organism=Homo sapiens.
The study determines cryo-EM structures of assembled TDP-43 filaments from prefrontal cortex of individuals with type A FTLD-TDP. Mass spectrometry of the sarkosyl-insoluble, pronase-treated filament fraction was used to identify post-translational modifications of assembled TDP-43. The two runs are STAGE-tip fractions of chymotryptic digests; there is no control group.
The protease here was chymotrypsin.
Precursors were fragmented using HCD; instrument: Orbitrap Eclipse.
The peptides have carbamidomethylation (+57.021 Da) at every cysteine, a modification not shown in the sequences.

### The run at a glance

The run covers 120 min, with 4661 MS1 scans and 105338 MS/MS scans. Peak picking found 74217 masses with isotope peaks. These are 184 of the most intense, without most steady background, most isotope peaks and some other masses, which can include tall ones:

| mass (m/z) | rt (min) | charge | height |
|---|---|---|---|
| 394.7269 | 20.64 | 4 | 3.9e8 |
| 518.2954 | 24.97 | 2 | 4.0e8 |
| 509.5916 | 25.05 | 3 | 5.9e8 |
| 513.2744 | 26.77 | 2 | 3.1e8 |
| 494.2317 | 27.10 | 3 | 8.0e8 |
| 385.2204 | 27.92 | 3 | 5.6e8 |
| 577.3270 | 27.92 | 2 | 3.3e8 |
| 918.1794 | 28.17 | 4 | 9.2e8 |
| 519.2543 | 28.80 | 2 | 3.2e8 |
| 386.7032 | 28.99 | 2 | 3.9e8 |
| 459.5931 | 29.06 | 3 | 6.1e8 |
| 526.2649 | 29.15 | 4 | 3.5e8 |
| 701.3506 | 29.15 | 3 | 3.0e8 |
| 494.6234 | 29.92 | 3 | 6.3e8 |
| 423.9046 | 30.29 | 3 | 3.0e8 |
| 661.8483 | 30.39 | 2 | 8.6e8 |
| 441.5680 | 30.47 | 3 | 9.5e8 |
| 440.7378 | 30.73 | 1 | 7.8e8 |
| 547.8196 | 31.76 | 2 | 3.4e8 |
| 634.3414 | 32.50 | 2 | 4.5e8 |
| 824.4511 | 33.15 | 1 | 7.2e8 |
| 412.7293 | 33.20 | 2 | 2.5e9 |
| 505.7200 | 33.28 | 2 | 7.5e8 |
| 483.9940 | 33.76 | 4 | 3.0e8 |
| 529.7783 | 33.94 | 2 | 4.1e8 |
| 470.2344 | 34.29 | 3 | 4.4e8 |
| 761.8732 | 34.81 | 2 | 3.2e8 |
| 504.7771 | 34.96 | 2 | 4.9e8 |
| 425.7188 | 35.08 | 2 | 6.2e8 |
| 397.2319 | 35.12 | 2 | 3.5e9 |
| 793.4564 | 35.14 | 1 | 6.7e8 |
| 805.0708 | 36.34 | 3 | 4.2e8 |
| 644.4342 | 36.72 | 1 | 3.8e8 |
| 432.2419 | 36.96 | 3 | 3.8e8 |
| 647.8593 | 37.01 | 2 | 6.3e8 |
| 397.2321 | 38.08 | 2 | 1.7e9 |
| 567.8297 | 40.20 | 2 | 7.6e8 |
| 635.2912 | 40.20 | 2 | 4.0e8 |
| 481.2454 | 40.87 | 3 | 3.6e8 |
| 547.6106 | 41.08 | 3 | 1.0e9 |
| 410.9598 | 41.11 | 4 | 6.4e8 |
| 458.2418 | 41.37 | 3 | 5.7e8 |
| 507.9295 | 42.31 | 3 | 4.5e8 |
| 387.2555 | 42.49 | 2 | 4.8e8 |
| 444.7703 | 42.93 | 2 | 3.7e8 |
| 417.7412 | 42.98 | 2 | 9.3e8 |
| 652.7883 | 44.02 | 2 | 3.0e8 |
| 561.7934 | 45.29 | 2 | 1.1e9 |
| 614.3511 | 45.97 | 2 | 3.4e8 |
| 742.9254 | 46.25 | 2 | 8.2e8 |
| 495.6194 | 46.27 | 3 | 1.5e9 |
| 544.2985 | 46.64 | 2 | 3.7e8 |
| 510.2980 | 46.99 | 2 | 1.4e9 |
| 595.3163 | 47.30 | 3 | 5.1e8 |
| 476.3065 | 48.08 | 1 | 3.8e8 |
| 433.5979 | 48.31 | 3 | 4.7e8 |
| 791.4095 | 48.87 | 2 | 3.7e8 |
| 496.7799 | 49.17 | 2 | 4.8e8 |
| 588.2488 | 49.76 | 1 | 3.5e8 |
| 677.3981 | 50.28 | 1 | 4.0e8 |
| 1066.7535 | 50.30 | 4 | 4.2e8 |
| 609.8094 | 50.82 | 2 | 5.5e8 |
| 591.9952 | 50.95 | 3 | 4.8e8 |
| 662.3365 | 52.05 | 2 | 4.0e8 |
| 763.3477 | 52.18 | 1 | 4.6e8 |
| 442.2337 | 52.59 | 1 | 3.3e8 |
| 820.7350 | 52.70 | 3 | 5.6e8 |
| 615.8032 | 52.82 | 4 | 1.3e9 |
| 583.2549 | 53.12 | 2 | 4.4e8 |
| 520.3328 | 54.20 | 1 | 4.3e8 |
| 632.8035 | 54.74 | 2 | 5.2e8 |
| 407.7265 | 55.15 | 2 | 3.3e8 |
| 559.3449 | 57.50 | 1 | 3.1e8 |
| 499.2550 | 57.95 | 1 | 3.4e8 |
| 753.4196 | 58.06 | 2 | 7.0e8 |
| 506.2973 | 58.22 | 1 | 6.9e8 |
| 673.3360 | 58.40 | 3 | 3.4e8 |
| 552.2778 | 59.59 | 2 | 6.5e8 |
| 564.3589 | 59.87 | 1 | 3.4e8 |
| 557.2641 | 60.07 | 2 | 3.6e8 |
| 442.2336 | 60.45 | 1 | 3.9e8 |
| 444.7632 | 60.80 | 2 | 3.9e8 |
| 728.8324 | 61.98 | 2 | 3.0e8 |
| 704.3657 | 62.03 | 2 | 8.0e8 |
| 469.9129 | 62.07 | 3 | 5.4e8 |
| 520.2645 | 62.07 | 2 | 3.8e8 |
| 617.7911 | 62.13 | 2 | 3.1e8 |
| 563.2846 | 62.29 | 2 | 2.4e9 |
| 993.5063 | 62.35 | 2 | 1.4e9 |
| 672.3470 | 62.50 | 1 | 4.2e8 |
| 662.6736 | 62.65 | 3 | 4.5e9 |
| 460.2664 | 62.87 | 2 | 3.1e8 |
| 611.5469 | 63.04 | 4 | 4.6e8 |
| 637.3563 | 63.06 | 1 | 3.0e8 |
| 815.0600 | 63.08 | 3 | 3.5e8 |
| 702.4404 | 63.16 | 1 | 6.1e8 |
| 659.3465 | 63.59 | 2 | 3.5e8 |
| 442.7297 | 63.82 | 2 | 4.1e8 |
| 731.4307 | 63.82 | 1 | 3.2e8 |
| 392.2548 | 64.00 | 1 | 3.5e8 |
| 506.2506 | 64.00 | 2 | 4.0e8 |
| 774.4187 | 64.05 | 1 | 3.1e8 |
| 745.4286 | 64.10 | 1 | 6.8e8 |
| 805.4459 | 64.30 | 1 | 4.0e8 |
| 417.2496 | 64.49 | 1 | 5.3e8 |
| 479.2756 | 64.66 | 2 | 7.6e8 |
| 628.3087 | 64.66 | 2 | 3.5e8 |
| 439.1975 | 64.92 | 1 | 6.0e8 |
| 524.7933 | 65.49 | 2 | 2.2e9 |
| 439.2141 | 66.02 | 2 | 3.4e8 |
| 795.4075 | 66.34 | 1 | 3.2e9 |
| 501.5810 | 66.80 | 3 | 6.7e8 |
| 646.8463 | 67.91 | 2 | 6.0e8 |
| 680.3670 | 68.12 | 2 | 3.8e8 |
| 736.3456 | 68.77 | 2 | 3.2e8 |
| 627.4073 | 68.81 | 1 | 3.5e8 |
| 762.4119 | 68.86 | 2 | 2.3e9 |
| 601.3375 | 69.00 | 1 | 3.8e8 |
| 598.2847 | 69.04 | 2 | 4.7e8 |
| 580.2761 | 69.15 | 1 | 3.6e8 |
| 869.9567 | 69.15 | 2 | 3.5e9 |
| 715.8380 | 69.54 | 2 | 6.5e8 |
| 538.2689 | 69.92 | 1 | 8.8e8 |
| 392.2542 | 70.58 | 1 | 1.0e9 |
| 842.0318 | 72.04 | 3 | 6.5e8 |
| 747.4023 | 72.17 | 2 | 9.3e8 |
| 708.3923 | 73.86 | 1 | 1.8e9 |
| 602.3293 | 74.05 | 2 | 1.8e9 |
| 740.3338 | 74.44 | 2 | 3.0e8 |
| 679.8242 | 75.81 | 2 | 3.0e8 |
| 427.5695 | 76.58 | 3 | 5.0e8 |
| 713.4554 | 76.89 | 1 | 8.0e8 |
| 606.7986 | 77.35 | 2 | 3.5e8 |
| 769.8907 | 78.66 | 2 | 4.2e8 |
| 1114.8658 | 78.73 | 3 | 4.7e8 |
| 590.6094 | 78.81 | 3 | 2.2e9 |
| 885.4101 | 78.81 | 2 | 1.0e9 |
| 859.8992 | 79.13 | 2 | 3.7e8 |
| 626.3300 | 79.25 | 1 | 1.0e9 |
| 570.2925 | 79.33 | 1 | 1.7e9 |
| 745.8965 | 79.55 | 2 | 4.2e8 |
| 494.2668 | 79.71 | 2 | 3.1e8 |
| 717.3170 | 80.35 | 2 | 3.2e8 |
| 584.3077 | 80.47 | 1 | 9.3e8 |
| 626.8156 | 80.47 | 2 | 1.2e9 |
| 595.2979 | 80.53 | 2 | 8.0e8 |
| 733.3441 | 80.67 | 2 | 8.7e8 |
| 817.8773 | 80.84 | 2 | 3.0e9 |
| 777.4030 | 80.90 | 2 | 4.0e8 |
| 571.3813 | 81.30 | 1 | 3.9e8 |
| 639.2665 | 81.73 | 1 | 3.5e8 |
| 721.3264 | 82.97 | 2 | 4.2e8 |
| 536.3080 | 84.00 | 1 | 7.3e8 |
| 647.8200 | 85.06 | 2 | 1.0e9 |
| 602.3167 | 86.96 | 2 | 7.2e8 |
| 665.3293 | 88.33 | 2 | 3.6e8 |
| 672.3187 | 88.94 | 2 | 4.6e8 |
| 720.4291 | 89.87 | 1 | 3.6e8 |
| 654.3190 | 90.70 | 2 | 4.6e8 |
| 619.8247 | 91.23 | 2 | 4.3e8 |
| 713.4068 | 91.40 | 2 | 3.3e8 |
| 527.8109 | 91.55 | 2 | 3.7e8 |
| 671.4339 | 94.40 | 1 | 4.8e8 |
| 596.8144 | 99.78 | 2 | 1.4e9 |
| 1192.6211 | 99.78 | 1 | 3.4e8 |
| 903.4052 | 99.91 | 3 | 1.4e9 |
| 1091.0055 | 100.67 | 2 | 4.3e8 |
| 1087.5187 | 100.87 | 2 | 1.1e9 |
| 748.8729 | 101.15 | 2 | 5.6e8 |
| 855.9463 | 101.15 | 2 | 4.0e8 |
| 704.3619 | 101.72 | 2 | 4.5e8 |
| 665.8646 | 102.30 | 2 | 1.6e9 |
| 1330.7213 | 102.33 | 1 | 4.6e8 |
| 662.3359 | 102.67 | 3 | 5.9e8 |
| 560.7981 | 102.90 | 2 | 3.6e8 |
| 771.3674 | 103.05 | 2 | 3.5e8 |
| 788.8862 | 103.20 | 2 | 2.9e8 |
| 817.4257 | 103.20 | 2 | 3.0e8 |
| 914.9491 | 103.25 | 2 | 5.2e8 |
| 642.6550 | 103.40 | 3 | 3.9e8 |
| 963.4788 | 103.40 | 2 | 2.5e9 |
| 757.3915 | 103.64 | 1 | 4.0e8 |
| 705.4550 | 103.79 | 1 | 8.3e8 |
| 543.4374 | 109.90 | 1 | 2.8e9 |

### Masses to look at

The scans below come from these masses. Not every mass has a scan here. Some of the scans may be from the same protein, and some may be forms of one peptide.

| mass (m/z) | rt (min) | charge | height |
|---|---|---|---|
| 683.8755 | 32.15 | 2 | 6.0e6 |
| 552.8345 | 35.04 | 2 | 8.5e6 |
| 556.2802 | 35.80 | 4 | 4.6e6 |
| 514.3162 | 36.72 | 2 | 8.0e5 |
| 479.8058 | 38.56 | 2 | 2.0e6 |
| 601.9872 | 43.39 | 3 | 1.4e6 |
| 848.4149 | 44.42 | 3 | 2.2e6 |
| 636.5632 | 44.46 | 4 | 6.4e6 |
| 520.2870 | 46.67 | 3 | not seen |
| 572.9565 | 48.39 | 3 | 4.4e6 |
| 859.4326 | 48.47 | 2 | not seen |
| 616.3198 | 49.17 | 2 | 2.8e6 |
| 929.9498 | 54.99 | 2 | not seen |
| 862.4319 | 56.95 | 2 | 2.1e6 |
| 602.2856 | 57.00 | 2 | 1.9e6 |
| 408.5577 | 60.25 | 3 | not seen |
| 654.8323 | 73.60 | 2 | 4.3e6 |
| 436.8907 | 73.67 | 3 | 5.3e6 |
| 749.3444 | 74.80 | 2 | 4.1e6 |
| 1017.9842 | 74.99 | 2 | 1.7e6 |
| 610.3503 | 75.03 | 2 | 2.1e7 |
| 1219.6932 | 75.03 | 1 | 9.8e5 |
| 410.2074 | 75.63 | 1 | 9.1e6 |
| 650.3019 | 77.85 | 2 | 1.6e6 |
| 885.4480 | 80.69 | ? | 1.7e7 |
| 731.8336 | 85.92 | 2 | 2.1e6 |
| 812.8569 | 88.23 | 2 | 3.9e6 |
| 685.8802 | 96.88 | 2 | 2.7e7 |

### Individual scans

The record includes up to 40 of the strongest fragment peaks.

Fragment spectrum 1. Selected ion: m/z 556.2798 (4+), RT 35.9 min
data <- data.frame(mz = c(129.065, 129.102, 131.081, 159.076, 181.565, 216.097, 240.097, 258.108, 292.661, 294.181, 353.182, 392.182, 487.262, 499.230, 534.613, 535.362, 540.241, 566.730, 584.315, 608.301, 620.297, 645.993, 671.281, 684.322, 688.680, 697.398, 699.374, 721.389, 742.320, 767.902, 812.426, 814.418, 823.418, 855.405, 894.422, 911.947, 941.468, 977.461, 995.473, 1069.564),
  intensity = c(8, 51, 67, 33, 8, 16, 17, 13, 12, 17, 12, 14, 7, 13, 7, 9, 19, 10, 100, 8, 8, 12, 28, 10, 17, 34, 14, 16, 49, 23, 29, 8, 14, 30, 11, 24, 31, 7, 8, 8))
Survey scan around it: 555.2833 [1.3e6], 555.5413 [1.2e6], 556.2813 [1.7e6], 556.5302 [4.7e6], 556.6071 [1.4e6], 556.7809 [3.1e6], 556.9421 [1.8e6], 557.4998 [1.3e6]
Plausible peptides:
* SAGAICQHGGLTKEDLPQRPS	0.99
Interpreted peaks: 487.262: y4, 584.315: y5, 292.661: y5 2+, 697.398: y6, 812.426: y7, 941.468: y8, 1069.564: y9, 699.374: y13 2+, 767.902: y14 2+, 911.947: y16 2+, 608.301: y16 3+, 645.993: y17 3+, 688.680: y19 3+, 159.076: b2, 216.097: b3, 823.418: y15-NH3 2+, 671.281: b7-NH3, 131.081: a2, 129.065: int. AG

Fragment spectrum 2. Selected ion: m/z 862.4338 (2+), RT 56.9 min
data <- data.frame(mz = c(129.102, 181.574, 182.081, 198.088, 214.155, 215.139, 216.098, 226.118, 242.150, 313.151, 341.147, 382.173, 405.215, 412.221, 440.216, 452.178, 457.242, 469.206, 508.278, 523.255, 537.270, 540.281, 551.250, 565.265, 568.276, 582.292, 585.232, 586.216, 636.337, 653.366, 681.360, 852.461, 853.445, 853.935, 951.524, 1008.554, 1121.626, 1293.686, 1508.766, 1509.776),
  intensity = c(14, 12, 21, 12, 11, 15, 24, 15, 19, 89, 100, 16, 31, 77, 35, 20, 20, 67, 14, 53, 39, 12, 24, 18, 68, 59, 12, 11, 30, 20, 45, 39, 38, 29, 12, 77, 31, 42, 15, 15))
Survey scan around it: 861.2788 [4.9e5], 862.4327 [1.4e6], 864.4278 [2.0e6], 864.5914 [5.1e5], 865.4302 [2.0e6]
Plausible peptides:
* QSSQGDIGVSQSRLVY	0.90
Interpreted peaks: 182.081: y1, 852.461: y7, 951.524: y8, 1008.554: y9, 1121.626: y10, 1293.686: y12, 1508.766: y14, 216.098: b2, 198.088: b2-H2O, 585.232: b6-H2O, 586.216: b6-NH3, 1509.776: y14 M+1

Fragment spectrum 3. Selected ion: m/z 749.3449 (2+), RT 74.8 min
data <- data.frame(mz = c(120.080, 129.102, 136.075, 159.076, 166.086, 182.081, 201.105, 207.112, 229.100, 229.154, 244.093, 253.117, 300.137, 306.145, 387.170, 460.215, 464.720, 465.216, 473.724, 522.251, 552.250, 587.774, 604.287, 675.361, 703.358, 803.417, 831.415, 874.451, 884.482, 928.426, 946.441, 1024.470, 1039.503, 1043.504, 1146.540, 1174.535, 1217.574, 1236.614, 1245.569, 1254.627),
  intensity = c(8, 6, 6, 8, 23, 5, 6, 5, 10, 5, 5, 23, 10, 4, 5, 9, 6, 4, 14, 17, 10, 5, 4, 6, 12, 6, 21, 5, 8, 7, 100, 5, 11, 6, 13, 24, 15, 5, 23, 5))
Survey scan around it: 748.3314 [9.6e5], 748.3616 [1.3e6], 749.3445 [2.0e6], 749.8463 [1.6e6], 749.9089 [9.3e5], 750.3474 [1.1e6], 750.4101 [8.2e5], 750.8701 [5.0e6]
Plausible peptides:
* SLRSCVQDPMASF	0.99
Interpreted peaks: 166.086: y1, 253.117: y2, 552.250: y5, 604.287: b5, 703.358: b6, 831.415: b7, 946.441: b8, 473.724: b8 2+, 1043.504: b9, 522.251: b9 2+, 1174.535: b10, 587.774: b10 2+, 1245.569: b11, 306.145: y3-H2O, 928.426: b8-H2O, 464.720: b8-H2O 2+, 465.216: b8-NH3 2+, 675.361: a6, 803.417: a7, 1146.540: a10, 1217.574: a11, 159.076: int. AS, 201.105: int. PM-CO, 229.100: int. PM, 244.093: int. QD, 300.137: int. PMA, 387.170: int. PMAS, 120.080: imm F

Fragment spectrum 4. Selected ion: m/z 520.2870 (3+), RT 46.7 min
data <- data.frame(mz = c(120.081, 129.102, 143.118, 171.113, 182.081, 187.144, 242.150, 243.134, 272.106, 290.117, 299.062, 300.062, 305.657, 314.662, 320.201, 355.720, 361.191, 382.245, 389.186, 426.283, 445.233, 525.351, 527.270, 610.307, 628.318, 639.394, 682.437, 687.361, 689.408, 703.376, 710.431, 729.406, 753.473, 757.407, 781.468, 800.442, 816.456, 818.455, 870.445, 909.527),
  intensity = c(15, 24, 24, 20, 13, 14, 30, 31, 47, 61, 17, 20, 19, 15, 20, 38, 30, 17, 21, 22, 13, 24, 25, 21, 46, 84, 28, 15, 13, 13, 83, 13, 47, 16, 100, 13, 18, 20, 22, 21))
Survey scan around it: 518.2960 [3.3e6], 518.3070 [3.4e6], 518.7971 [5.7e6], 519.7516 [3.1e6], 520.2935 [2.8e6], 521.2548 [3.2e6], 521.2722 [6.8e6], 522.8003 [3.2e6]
Plausible peptides:
* NRQQTIELGHHIL	0.90
Interpreted peaks: 382.245: y3, 689.408: y6, 818.455: y7, 527.270: b4, 628.318: b5, 314.662: b5 2+, 870.445: b7, 800.442: y7-H2O, 610.307: b5-H2O, 305.657: b5-H2O 2+

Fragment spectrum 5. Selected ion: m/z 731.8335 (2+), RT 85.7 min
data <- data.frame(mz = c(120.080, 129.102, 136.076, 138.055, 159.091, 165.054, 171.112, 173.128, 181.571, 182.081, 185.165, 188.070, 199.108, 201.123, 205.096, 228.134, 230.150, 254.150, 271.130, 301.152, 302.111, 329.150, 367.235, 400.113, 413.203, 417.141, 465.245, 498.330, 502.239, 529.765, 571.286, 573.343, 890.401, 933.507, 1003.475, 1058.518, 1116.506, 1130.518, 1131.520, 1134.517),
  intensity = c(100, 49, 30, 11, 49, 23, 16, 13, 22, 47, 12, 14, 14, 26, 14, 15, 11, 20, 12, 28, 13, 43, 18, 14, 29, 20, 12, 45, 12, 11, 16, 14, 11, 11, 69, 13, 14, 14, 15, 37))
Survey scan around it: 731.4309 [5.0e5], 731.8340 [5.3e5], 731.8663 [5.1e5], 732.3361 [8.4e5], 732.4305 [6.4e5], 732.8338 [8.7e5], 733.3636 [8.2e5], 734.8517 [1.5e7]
Plausible peptides:
* LSKLMEEGDMFY	0.90
Interpreted peaks: 182.081: y1, 329.150: y2, 201.123: b2, 573.343: b5, 1003.475: b9, 502.239: b9 2+, 1134.517: b10, 1116.506: b10-H2O, 173.128: a2, 120.080: imm F, 136.076: imm Y

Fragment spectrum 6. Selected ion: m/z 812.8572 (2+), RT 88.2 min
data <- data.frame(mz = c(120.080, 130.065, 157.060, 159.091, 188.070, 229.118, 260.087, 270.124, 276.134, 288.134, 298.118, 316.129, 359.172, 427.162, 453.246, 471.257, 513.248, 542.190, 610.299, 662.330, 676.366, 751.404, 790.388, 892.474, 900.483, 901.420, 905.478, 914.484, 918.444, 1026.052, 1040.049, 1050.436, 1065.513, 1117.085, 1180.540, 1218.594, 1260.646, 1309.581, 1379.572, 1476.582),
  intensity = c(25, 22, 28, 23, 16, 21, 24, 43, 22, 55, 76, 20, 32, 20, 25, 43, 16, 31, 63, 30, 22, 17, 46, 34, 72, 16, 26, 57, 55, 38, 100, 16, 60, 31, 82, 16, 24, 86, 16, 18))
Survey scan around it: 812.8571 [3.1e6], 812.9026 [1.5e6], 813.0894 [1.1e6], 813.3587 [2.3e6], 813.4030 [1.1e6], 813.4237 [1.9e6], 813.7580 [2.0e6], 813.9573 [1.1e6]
Plausible peptides:
* EWEDFQQRMENL	0.99
Interpreted peaks: 662.330: y5, 790.388: y6, 918.444: y7, 1065.513: y8, 1180.540: y9, 1309.581: y10, 316.129: b2, 1379.572: b10, 229.118: y2-NH3, 901.420: y7-NH3, 298.118: b2-H2O, 427.162: b3-H2O, 542.190: b4-H2O, 1476.582: b11-NH3, 288.134: a2, 276.134: int. FQ, 120.080: imm F, 159.091: imm W

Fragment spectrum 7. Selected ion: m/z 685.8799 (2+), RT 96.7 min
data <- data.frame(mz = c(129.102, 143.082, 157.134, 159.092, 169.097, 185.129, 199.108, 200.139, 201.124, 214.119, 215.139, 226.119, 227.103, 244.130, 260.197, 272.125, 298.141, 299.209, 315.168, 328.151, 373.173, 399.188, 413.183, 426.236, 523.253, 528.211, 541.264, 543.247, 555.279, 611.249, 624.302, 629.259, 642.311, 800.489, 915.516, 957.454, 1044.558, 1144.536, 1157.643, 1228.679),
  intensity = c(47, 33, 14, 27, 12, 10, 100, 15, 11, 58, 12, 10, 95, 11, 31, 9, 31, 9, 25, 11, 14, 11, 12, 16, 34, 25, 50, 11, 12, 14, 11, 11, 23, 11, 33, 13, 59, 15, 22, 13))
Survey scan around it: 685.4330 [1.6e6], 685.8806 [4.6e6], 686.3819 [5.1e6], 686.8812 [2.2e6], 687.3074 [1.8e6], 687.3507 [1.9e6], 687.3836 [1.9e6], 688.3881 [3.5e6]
Plausible peptides:
* AAALEDLNEAIKL	0.99
Interpreted peaks: 260.197: y2, 800.489: y7, 915.516: y8, 1044.558: y9, 1157.643: y10, 1228.679: y11, 143.082: b2, 214.119: b3

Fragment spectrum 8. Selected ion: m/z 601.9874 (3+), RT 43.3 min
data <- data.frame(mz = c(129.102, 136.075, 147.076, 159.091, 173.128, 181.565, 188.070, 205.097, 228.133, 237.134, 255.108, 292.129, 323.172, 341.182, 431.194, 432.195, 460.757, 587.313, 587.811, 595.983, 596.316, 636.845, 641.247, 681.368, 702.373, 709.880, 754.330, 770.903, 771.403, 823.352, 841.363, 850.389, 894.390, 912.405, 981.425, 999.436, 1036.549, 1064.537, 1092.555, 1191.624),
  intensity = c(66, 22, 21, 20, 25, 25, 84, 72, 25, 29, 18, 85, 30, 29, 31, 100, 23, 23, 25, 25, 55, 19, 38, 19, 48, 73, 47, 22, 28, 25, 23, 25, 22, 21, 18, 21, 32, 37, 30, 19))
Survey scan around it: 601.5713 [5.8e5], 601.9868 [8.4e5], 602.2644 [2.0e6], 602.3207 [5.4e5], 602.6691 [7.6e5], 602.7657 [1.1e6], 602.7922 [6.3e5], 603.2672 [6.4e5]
Plausible peptides:
* QGSIGGIVGDGRPVQHVQ	0.90
Interpreted peaks: 147.076: y1, 460.757: y8 2+, 1092.555: y10, 1191.624: y11, 596.316: y11 2+, 681.368: y13 2+, 709.880: y14 2+, 228.133: y2-H2O, 587.313: y11-H2O 2+, 255.108: b3-H2O, 702.373: b15-H2O 2+, 770.903: b16-H2O 2+, 771.403: b16-NH3 2+, 595.983: parent-H2O 3+, 587.811: y11-H2O 2+ M+1

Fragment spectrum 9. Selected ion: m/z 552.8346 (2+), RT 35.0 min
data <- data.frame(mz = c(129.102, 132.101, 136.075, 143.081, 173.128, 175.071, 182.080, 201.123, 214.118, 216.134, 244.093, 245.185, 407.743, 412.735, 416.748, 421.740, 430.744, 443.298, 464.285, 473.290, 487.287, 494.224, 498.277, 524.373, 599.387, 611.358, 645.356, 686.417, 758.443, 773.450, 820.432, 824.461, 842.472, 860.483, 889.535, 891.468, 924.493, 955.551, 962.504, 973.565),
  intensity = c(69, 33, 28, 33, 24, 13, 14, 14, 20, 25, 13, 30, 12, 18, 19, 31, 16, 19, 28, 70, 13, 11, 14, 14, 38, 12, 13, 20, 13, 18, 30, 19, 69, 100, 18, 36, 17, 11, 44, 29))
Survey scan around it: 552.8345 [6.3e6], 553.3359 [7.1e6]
Plausible peptides:
* SKKVGVSSSIL	0.99
Interpreted peaks: 132.101: y1, 245.185: y2, 889.535: y9, 216.134: b2, 443.298: b4, 599.387: b6, 686.417: b7, 773.450: b8, 860.483: b9, 430.744: b9 2+, 973.565: b10, 487.287: b10 2+, 842.472: b9-H2O, 421.740: b9-H2O 2+, 955.551: b10-H2O, 173.128: int. SI-CO, 175.071: int. SS, 201.123: int. SI

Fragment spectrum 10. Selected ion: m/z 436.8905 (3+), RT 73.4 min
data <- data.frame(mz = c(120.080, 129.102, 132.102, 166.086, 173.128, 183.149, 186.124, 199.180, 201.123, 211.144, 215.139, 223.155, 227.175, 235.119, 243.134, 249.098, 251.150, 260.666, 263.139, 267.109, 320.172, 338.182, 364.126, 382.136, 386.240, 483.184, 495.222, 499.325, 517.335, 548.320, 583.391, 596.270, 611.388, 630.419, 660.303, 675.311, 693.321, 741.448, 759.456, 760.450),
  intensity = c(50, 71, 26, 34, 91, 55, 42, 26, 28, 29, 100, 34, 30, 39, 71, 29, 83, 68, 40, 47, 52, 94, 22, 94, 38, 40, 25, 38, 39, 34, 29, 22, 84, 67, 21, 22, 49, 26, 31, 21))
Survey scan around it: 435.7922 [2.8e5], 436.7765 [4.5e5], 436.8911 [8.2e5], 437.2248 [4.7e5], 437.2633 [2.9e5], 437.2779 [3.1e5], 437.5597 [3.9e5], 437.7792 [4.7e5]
Plausible peptides:
* SLHPLTDEHIF	0.99
Interpreted peaks: 166.086: y1, 660.303: y5, 201.123: b2, 338.182: b3, 548.320: b5, 320.172: b3-H2O, 173.128: a2, 364.126: int. DEH-H2O, 382.136: int. DEH, 483.184: int. TDEH, 495.222: int. DEHI, 693.321: int. PLTDEH, 120.080: imm F

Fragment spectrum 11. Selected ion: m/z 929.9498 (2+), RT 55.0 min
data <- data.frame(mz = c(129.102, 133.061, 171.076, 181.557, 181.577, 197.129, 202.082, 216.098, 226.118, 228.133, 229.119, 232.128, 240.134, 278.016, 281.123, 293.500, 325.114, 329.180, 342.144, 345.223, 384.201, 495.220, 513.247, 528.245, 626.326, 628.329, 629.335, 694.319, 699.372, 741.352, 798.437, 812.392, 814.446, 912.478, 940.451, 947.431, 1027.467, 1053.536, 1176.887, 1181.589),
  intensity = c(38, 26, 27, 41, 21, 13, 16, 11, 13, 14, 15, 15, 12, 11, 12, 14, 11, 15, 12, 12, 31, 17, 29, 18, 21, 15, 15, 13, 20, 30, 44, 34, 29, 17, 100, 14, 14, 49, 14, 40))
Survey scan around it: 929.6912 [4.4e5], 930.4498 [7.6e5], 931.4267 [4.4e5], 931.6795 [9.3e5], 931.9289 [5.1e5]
Plausible peptides:
* VFHEIDAQLQSSNASVN	0.99
Interpreted peaks: 133.061: y1, 232.128: y2, 384.201: b3, 513.247: b4, 626.326: b5, 741.352: b6, 812.392: b7, 940.451: b8, 1053.536: b9, 1181.589: b10, 202.082: int. SN, 216.098: int. QS, 229.119: int. ID, 329.180: int. LQS, 495.220: int. HEID

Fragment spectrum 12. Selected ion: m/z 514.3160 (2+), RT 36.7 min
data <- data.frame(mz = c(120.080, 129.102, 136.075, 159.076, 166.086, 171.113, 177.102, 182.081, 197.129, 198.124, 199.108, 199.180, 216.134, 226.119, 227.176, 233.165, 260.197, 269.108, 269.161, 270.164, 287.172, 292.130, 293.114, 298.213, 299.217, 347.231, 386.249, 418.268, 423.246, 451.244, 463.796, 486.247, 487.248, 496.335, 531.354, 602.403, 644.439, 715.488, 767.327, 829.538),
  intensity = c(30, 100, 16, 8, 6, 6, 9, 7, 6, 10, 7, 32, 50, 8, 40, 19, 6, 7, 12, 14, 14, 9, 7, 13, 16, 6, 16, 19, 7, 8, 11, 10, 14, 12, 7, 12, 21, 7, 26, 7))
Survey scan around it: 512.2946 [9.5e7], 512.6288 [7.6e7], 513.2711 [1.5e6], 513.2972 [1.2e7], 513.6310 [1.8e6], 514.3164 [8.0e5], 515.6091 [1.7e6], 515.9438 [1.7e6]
Plausible peptides:
* TPNIKVSRL	0.90
Interpreted peaks: 602.403: y5, 715.488: y6, 829.538: y7, 463.796: y8 2+, 199.108: b2, 171.113: a2

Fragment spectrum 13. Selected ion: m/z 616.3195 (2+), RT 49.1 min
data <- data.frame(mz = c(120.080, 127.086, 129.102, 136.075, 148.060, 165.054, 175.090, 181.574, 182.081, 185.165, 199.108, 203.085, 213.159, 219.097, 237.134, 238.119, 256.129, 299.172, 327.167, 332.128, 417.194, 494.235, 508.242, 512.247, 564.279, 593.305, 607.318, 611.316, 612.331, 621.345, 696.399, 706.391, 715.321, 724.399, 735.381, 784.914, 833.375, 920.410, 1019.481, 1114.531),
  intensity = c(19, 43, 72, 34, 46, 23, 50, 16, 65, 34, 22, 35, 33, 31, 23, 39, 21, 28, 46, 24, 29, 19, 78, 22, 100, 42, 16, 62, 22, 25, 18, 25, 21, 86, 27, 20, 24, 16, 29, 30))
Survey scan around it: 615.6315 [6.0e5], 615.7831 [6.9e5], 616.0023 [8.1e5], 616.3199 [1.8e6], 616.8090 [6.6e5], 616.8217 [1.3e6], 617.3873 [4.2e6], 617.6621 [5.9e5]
Plausible peptides:
* VHSSTVIPTGAY	0.90
Interpreted peaks: 182.081: y1, 508.242: y5, 237.134: b2, 512.247: b5, 611.316: b6, 724.399: b7, 494.235: b5-H2O, 593.305: b6-H2O, 706.391: b7-H2O, 607.318: parent-H2O 2+, 238.119: int. PTG-H2O, 256.129: int. PTG, 327.167: int. PTGA, 136.075: imm Y

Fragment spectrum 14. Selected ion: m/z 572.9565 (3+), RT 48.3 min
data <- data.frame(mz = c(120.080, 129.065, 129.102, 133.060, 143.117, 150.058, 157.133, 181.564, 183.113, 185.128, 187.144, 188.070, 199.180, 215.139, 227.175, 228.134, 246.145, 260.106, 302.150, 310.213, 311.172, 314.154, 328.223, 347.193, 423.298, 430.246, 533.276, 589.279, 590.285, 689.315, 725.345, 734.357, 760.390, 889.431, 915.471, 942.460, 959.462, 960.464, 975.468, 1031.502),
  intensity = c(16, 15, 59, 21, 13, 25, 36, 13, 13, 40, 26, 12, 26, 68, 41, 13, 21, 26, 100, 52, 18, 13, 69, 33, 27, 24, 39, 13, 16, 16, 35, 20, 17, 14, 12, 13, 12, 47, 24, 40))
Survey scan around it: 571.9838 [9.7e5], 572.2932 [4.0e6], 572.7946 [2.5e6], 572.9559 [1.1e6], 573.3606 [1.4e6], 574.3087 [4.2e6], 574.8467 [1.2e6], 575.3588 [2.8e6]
Plausible peptides:
* AGESSKELGSGGNIKPW	0.90
Interpreted peaks: 302.150: y2, 430.246: y3, 915.471: y9, 129.065: b2, 689.315: b7

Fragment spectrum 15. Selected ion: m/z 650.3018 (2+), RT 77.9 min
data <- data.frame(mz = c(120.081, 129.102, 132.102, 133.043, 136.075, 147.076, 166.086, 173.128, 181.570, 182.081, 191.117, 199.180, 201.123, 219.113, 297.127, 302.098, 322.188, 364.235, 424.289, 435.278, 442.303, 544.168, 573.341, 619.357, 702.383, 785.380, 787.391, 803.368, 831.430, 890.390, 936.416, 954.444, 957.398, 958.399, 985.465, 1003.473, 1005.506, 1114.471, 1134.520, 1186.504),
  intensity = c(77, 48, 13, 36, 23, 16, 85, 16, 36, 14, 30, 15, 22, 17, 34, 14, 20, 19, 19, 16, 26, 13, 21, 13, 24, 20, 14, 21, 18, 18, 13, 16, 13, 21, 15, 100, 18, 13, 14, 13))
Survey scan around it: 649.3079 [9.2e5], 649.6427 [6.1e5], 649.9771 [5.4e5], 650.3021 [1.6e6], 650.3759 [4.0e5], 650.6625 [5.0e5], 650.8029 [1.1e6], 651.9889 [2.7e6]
Relative to scan 5, the neutral mass is about 163.06 Da lighter. Recurring here: that scan's b2, b5, b9 and b10. Shifted by that mass: scan 5's y2 to 166.086 (y1 here).
Plausible peptides:
* LSKLMEEGDMF	0.99
Interpreted peaks: 166.086: y1, 297.127: y2, 1186.504: y10, 201.123: b2, 442.303: b4, 573.341: b5, 702.383: b6, 831.430: b7, 1003.473: b9, 1134.520: b10, 424.289: b4-H2O, 985.465: b9-H2O, 173.128: a2, 302.098: int. EGD, 120.081: imm F

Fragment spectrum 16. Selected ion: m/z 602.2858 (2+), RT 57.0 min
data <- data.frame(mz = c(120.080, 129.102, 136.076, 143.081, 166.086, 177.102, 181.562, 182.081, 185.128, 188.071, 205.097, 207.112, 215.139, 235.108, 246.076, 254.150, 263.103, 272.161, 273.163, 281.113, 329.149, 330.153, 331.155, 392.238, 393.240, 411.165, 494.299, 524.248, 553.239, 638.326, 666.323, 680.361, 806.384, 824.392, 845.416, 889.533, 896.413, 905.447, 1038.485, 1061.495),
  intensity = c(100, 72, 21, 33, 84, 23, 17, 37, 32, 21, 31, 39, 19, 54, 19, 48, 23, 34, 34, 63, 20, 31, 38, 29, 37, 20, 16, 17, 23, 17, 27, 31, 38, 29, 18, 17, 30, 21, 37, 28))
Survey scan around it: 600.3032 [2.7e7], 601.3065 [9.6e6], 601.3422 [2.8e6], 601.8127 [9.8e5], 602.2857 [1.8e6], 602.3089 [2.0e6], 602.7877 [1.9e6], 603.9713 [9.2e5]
Plausible peptides:
* AASEGHLGTVDF	0.99
Interpreted peaks: 166.086: y1, 281.113: y2, 845.416: y8, 1061.495: y10, 143.081: b2, 553.239: b6, 666.323: b7, 824.392: b9, 1038.485: b11, 263.103: y2-H2O, 806.384: b9-H2O, 905.447: b10-H2O, 638.326: a7, 254.150: int. LGT-H2O, 272.161: int. LGT, 411.165: int. SEGH, 120.080: imm F

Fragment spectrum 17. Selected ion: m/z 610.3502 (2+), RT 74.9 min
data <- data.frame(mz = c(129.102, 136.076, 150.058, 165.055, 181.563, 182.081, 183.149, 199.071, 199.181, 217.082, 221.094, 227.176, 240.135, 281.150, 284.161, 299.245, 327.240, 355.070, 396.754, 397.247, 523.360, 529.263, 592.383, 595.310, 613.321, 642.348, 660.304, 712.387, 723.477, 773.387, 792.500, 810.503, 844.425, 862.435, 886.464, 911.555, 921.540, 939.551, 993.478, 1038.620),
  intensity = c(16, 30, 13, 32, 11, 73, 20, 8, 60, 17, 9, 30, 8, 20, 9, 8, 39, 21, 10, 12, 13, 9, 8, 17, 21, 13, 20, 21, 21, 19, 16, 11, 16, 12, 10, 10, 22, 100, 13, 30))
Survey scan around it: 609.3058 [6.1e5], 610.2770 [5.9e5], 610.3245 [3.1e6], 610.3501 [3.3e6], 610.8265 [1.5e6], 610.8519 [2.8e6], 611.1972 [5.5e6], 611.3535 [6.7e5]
Plausible peptides:
* KVVPVSLSEVY	0.99
Interpreted peaks: 182.081: y1, 281.150: y2, 327.240: b3, 523.360: b5, 723.477: b7, 810.503: b8, 939.551: b9, 1038.620: b10, 592.383: b6-H2O, 792.500: b8-H2O, 396.754: b8-H2O 2+, 397.247: b8-NH3 2+, 921.540: b9-H2O, 299.245: a3, 911.555: a9, 199.071: int. SE-H2O, 217.082: int. SE, 284.161: int. PVS, 613.321: int. PVSLSE, 136.076: imm Y

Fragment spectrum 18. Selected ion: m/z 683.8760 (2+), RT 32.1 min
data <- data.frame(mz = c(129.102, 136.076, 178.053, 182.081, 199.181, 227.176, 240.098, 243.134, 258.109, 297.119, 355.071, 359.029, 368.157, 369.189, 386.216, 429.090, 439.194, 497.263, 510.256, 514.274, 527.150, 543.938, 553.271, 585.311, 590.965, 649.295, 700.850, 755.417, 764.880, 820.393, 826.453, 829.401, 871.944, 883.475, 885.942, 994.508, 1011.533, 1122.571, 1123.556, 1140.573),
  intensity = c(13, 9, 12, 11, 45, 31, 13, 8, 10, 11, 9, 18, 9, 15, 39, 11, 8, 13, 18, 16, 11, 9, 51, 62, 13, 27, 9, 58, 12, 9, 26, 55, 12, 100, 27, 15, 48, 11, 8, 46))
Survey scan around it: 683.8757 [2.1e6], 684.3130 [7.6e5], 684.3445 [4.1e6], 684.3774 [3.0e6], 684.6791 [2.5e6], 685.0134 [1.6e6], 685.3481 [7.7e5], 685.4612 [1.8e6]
Plausible peptides:
* LLEQGAAVAQPNR	0.99
Interpreted peaks: 386.216: y3, 514.274: y4, 585.311: y5, 755.417: y7, 826.453: y8, 883.475: y9, 1011.533: y10, 1140.573: y11, 227.176: b2, 369.189: y3-NH3, 994.508: y10-NH3, 1122.571: y11-H2O, 1123.556: y11-NH3, 199.181: a2, 240.098: int. EQ-H2O, 243.134: int. LE, 258.109: int. EQ

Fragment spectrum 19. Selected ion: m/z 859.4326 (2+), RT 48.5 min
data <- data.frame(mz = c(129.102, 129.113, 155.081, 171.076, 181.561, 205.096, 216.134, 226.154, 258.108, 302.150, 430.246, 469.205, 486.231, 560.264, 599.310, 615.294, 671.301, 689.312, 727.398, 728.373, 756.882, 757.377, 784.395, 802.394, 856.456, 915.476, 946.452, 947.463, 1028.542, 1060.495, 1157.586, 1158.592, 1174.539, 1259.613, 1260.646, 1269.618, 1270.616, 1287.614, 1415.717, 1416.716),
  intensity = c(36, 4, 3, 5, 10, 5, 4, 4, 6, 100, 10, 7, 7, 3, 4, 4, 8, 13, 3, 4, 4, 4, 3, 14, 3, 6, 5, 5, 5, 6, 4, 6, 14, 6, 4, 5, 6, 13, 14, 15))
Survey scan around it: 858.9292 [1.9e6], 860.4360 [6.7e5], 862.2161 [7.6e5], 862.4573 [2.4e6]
Plausible peptides:
* AGESSKELGSGGNIKPW as its M+1 isotope	0.99
Interpreted peaks: 205.096: y1, 302.150: y2, 430.246: y3, 915.476: y9, 1028.542: y10, 1157.586: y11, 258.108: b3, 560.264: b6, 689.312: b7, 802.394: b8, 946.452: b10, 1060.495: b12, 1174.539: b13, 1287.614: b14, 1415.717: b15, 756.882: b16 2+, 671.301: b7-H2O, 784.395: b8-H2O, 1269.618: b14-H2O, 1270.616: b14-NH3, 216.134: int. SK, 226.154: int. KP, 757.377: b16 2+ M+1, 947.463: b10 M+1, 1158.592: y11 M+1, 1416.716: b15 M+1

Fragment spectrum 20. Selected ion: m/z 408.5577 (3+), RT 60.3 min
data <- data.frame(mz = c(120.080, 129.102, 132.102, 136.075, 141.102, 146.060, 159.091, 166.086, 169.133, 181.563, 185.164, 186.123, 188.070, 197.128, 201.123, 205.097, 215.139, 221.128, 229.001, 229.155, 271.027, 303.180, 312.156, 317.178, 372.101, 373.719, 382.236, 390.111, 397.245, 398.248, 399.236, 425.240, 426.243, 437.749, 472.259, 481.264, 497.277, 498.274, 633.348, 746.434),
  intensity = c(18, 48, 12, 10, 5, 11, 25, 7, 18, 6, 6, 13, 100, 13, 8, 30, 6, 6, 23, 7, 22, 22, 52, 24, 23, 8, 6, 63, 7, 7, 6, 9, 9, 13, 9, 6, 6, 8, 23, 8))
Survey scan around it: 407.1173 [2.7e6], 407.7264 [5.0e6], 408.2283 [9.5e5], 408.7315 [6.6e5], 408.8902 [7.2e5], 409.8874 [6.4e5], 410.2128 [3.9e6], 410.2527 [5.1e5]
Plausible peptides:
* LREPHLQSML	0.99
Interpreted peaks: 132.102: y1, 399.236: b3, 633.348: b5, 317.178: b5 2+, 746.434: b6, 373.719: b6 2+, 437.749: b7 2+, 481.264: b8 2+, 472.259: b8-H2O 2+

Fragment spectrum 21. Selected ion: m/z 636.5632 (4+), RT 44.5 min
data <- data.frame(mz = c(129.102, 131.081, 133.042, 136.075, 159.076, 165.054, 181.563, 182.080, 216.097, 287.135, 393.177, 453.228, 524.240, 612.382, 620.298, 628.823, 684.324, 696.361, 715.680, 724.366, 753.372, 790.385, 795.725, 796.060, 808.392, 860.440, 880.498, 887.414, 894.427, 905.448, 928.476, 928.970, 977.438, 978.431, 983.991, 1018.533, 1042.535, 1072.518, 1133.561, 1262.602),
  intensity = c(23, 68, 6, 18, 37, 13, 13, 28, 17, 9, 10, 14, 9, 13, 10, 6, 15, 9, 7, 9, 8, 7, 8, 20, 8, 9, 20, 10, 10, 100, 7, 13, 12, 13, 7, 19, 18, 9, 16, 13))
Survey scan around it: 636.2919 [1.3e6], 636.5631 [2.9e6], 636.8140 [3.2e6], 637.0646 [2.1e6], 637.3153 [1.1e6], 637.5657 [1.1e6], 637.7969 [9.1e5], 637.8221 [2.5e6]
Relative to scan 1, the neutral mass is about 321.13 Da heavier. The peaks in common include scan 1's b2 and b3. Moved by the same mass, divided by the ion's charge: scan 1's y4 to 808.392 (y7 here), y5 to 905.448 (y8 here), y5 2+ to 453.228 (y8 2+ here), y6 to 1018.533 (y9 here), y7 to 1133.561 (y10 here).
Plausible peptides:
* SAGAICQHGGLTKEDLPQRPSSAY	0.99
Interpreted peaks: 182.080: y1, 524.240: y5, 808.392: y7, 905.448: y8, 453.228: y8 2+, 1018.533: y9, 1133.561: y10, 1262.602: y11, 928.476: y17 2+, 1072.518: y19 2+, 795.725: y22 3+, 159.076: b2, 216.097: b3, 287.135: b4, 790.385: y7-H2O, 983.991: y18-NH3 2+, 131.081: a2, 133.042: imm C(cam), 136.075: imm Y, 796.060: y22 3+ M+1, 928.970: y17 2+ M+1

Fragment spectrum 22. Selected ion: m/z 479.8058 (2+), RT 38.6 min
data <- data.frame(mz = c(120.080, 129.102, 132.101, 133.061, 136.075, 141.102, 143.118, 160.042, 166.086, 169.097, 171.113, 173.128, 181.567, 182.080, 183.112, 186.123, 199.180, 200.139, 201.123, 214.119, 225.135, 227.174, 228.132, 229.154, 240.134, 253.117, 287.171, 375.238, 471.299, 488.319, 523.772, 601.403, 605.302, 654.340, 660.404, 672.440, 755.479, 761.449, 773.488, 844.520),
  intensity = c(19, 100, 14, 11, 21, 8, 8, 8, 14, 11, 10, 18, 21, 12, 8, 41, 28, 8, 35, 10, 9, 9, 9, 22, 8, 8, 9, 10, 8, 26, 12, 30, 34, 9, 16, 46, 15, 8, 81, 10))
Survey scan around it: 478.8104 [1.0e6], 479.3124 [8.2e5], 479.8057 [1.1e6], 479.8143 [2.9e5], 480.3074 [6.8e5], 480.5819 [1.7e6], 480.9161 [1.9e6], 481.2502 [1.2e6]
Plausible peptides:
* GKTAIISRL	0.99
Interpreted peaks: 132.101: y1, 375.238: y3, 488.319: y4, 601.403: y5, 672.440: y6, 773.488: y7, 186.123: b2, 287.171: b3, 755.479: y7-H2O, 169.097: b2-NH3

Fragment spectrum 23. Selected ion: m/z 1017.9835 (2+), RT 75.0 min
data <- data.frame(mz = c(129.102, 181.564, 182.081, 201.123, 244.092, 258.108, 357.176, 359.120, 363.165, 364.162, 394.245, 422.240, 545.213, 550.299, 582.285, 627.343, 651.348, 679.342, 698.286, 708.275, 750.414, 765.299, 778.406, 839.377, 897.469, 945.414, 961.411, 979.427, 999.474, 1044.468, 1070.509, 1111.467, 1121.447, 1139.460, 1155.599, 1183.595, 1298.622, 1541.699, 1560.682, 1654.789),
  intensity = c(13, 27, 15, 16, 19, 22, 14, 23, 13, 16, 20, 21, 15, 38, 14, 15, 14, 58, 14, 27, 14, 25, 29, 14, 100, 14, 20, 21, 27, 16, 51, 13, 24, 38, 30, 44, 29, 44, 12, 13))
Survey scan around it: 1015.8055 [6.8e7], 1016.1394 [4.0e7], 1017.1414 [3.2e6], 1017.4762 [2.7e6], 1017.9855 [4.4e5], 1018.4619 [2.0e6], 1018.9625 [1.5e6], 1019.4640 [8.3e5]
Plausible peptides:
* LDRLEENEAIDQDLQAY	0.99
Interpreted peaks: 182.081: y1, 627.343: b5, 999.474: b8, 1070.509: b9, 1183.595: b10, 1298.622: b11, 1541.699: b13, 1654.789: b14, 363.165: y3-H2O, 201.123: a2, 1155.599: a10, 357.176: int. IDQ, 359.120: int. DQD

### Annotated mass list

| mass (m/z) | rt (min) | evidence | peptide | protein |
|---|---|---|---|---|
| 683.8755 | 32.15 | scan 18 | LLEQGAAVAQPNR | TANC2 |
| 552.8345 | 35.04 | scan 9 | SKKVGVSSSIL | TANC2 |
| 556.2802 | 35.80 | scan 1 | SAGAICQHGGLTKEDLPQRPS | TANC2 |
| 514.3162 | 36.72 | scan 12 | TPNIKVSRL | TANC2 |
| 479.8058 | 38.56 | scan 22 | GKTAIISRL | TANC2 |
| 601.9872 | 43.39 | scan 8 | QGSIGGIVGDGRPVQHVQ | TANC2 |
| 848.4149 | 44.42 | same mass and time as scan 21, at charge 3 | SAGAICQHGGLTKEDLPQRPSSAY | TANC2 |
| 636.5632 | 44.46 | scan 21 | SAGAICQHGGLTKEDLPQRPSSAY | TANC2 |
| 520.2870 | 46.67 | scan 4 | NRQQTIELGHHIL | TANC2 |
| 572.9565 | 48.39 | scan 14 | AGESSKELGSGGNIKPW | TANC2 |
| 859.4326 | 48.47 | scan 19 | AGESSKELGSGGNIKPW as its M+1 isotope | TANC2 |
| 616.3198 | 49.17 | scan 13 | VHSSTVIPTGAY | TANC2 |
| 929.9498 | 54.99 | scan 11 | VFHEIDAQLQSSNASVN | TANC2 |
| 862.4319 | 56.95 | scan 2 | QSSQGDIGVSQSRLVY | TANC2 |
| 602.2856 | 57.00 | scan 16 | AASEGHLGTVDF | TANC2 |
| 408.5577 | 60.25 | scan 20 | LREPHLQSML | TANC2 |
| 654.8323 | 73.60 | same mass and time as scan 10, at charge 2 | SLHPLTDEHIF | TANC2 |
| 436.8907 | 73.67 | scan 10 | SLHPLTDEHIF | TANC2 |
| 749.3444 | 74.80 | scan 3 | SLRSCVQDPMASF | TANC2 |
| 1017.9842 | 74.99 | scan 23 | LDRLEENEAIDQDLQAY | TANC2 |
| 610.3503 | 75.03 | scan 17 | KVVPVSLSEVY | TANC2 |
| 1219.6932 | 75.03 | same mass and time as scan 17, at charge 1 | KVVPVSLSEVY | TANC2 |
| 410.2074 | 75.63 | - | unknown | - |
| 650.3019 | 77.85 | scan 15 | LSKLMEEGDMF | TANC2 |
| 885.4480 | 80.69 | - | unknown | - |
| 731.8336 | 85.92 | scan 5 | LSKLMEEGDMFY | TANC2 |
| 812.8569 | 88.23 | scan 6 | EWEDFQQRMENL | TANC2 |
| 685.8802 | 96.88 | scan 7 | AAALEDLNEAIKL | TANC2 |

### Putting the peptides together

- Scans 1, 2, 3, 4, 5, 6, 7, 8, 9, 10, 11, 12, 13, 14, 15, 16, 17, 18, 19, 20, 21, 22 and 23: 22 peptides of Protein TANC2 (TANC2, Q9HCD6). These scans cover residues 198-214, 347-363, 375-383, 493-515, 597-613, 677-687, 714-724, 737-748, 805-817, 826-836, 860-868, 1053-1065, 1107-1118, 1244-1255, 1342-1354, 1622-1633, 1645-1678 and 1682-1705 of its 1990 residues.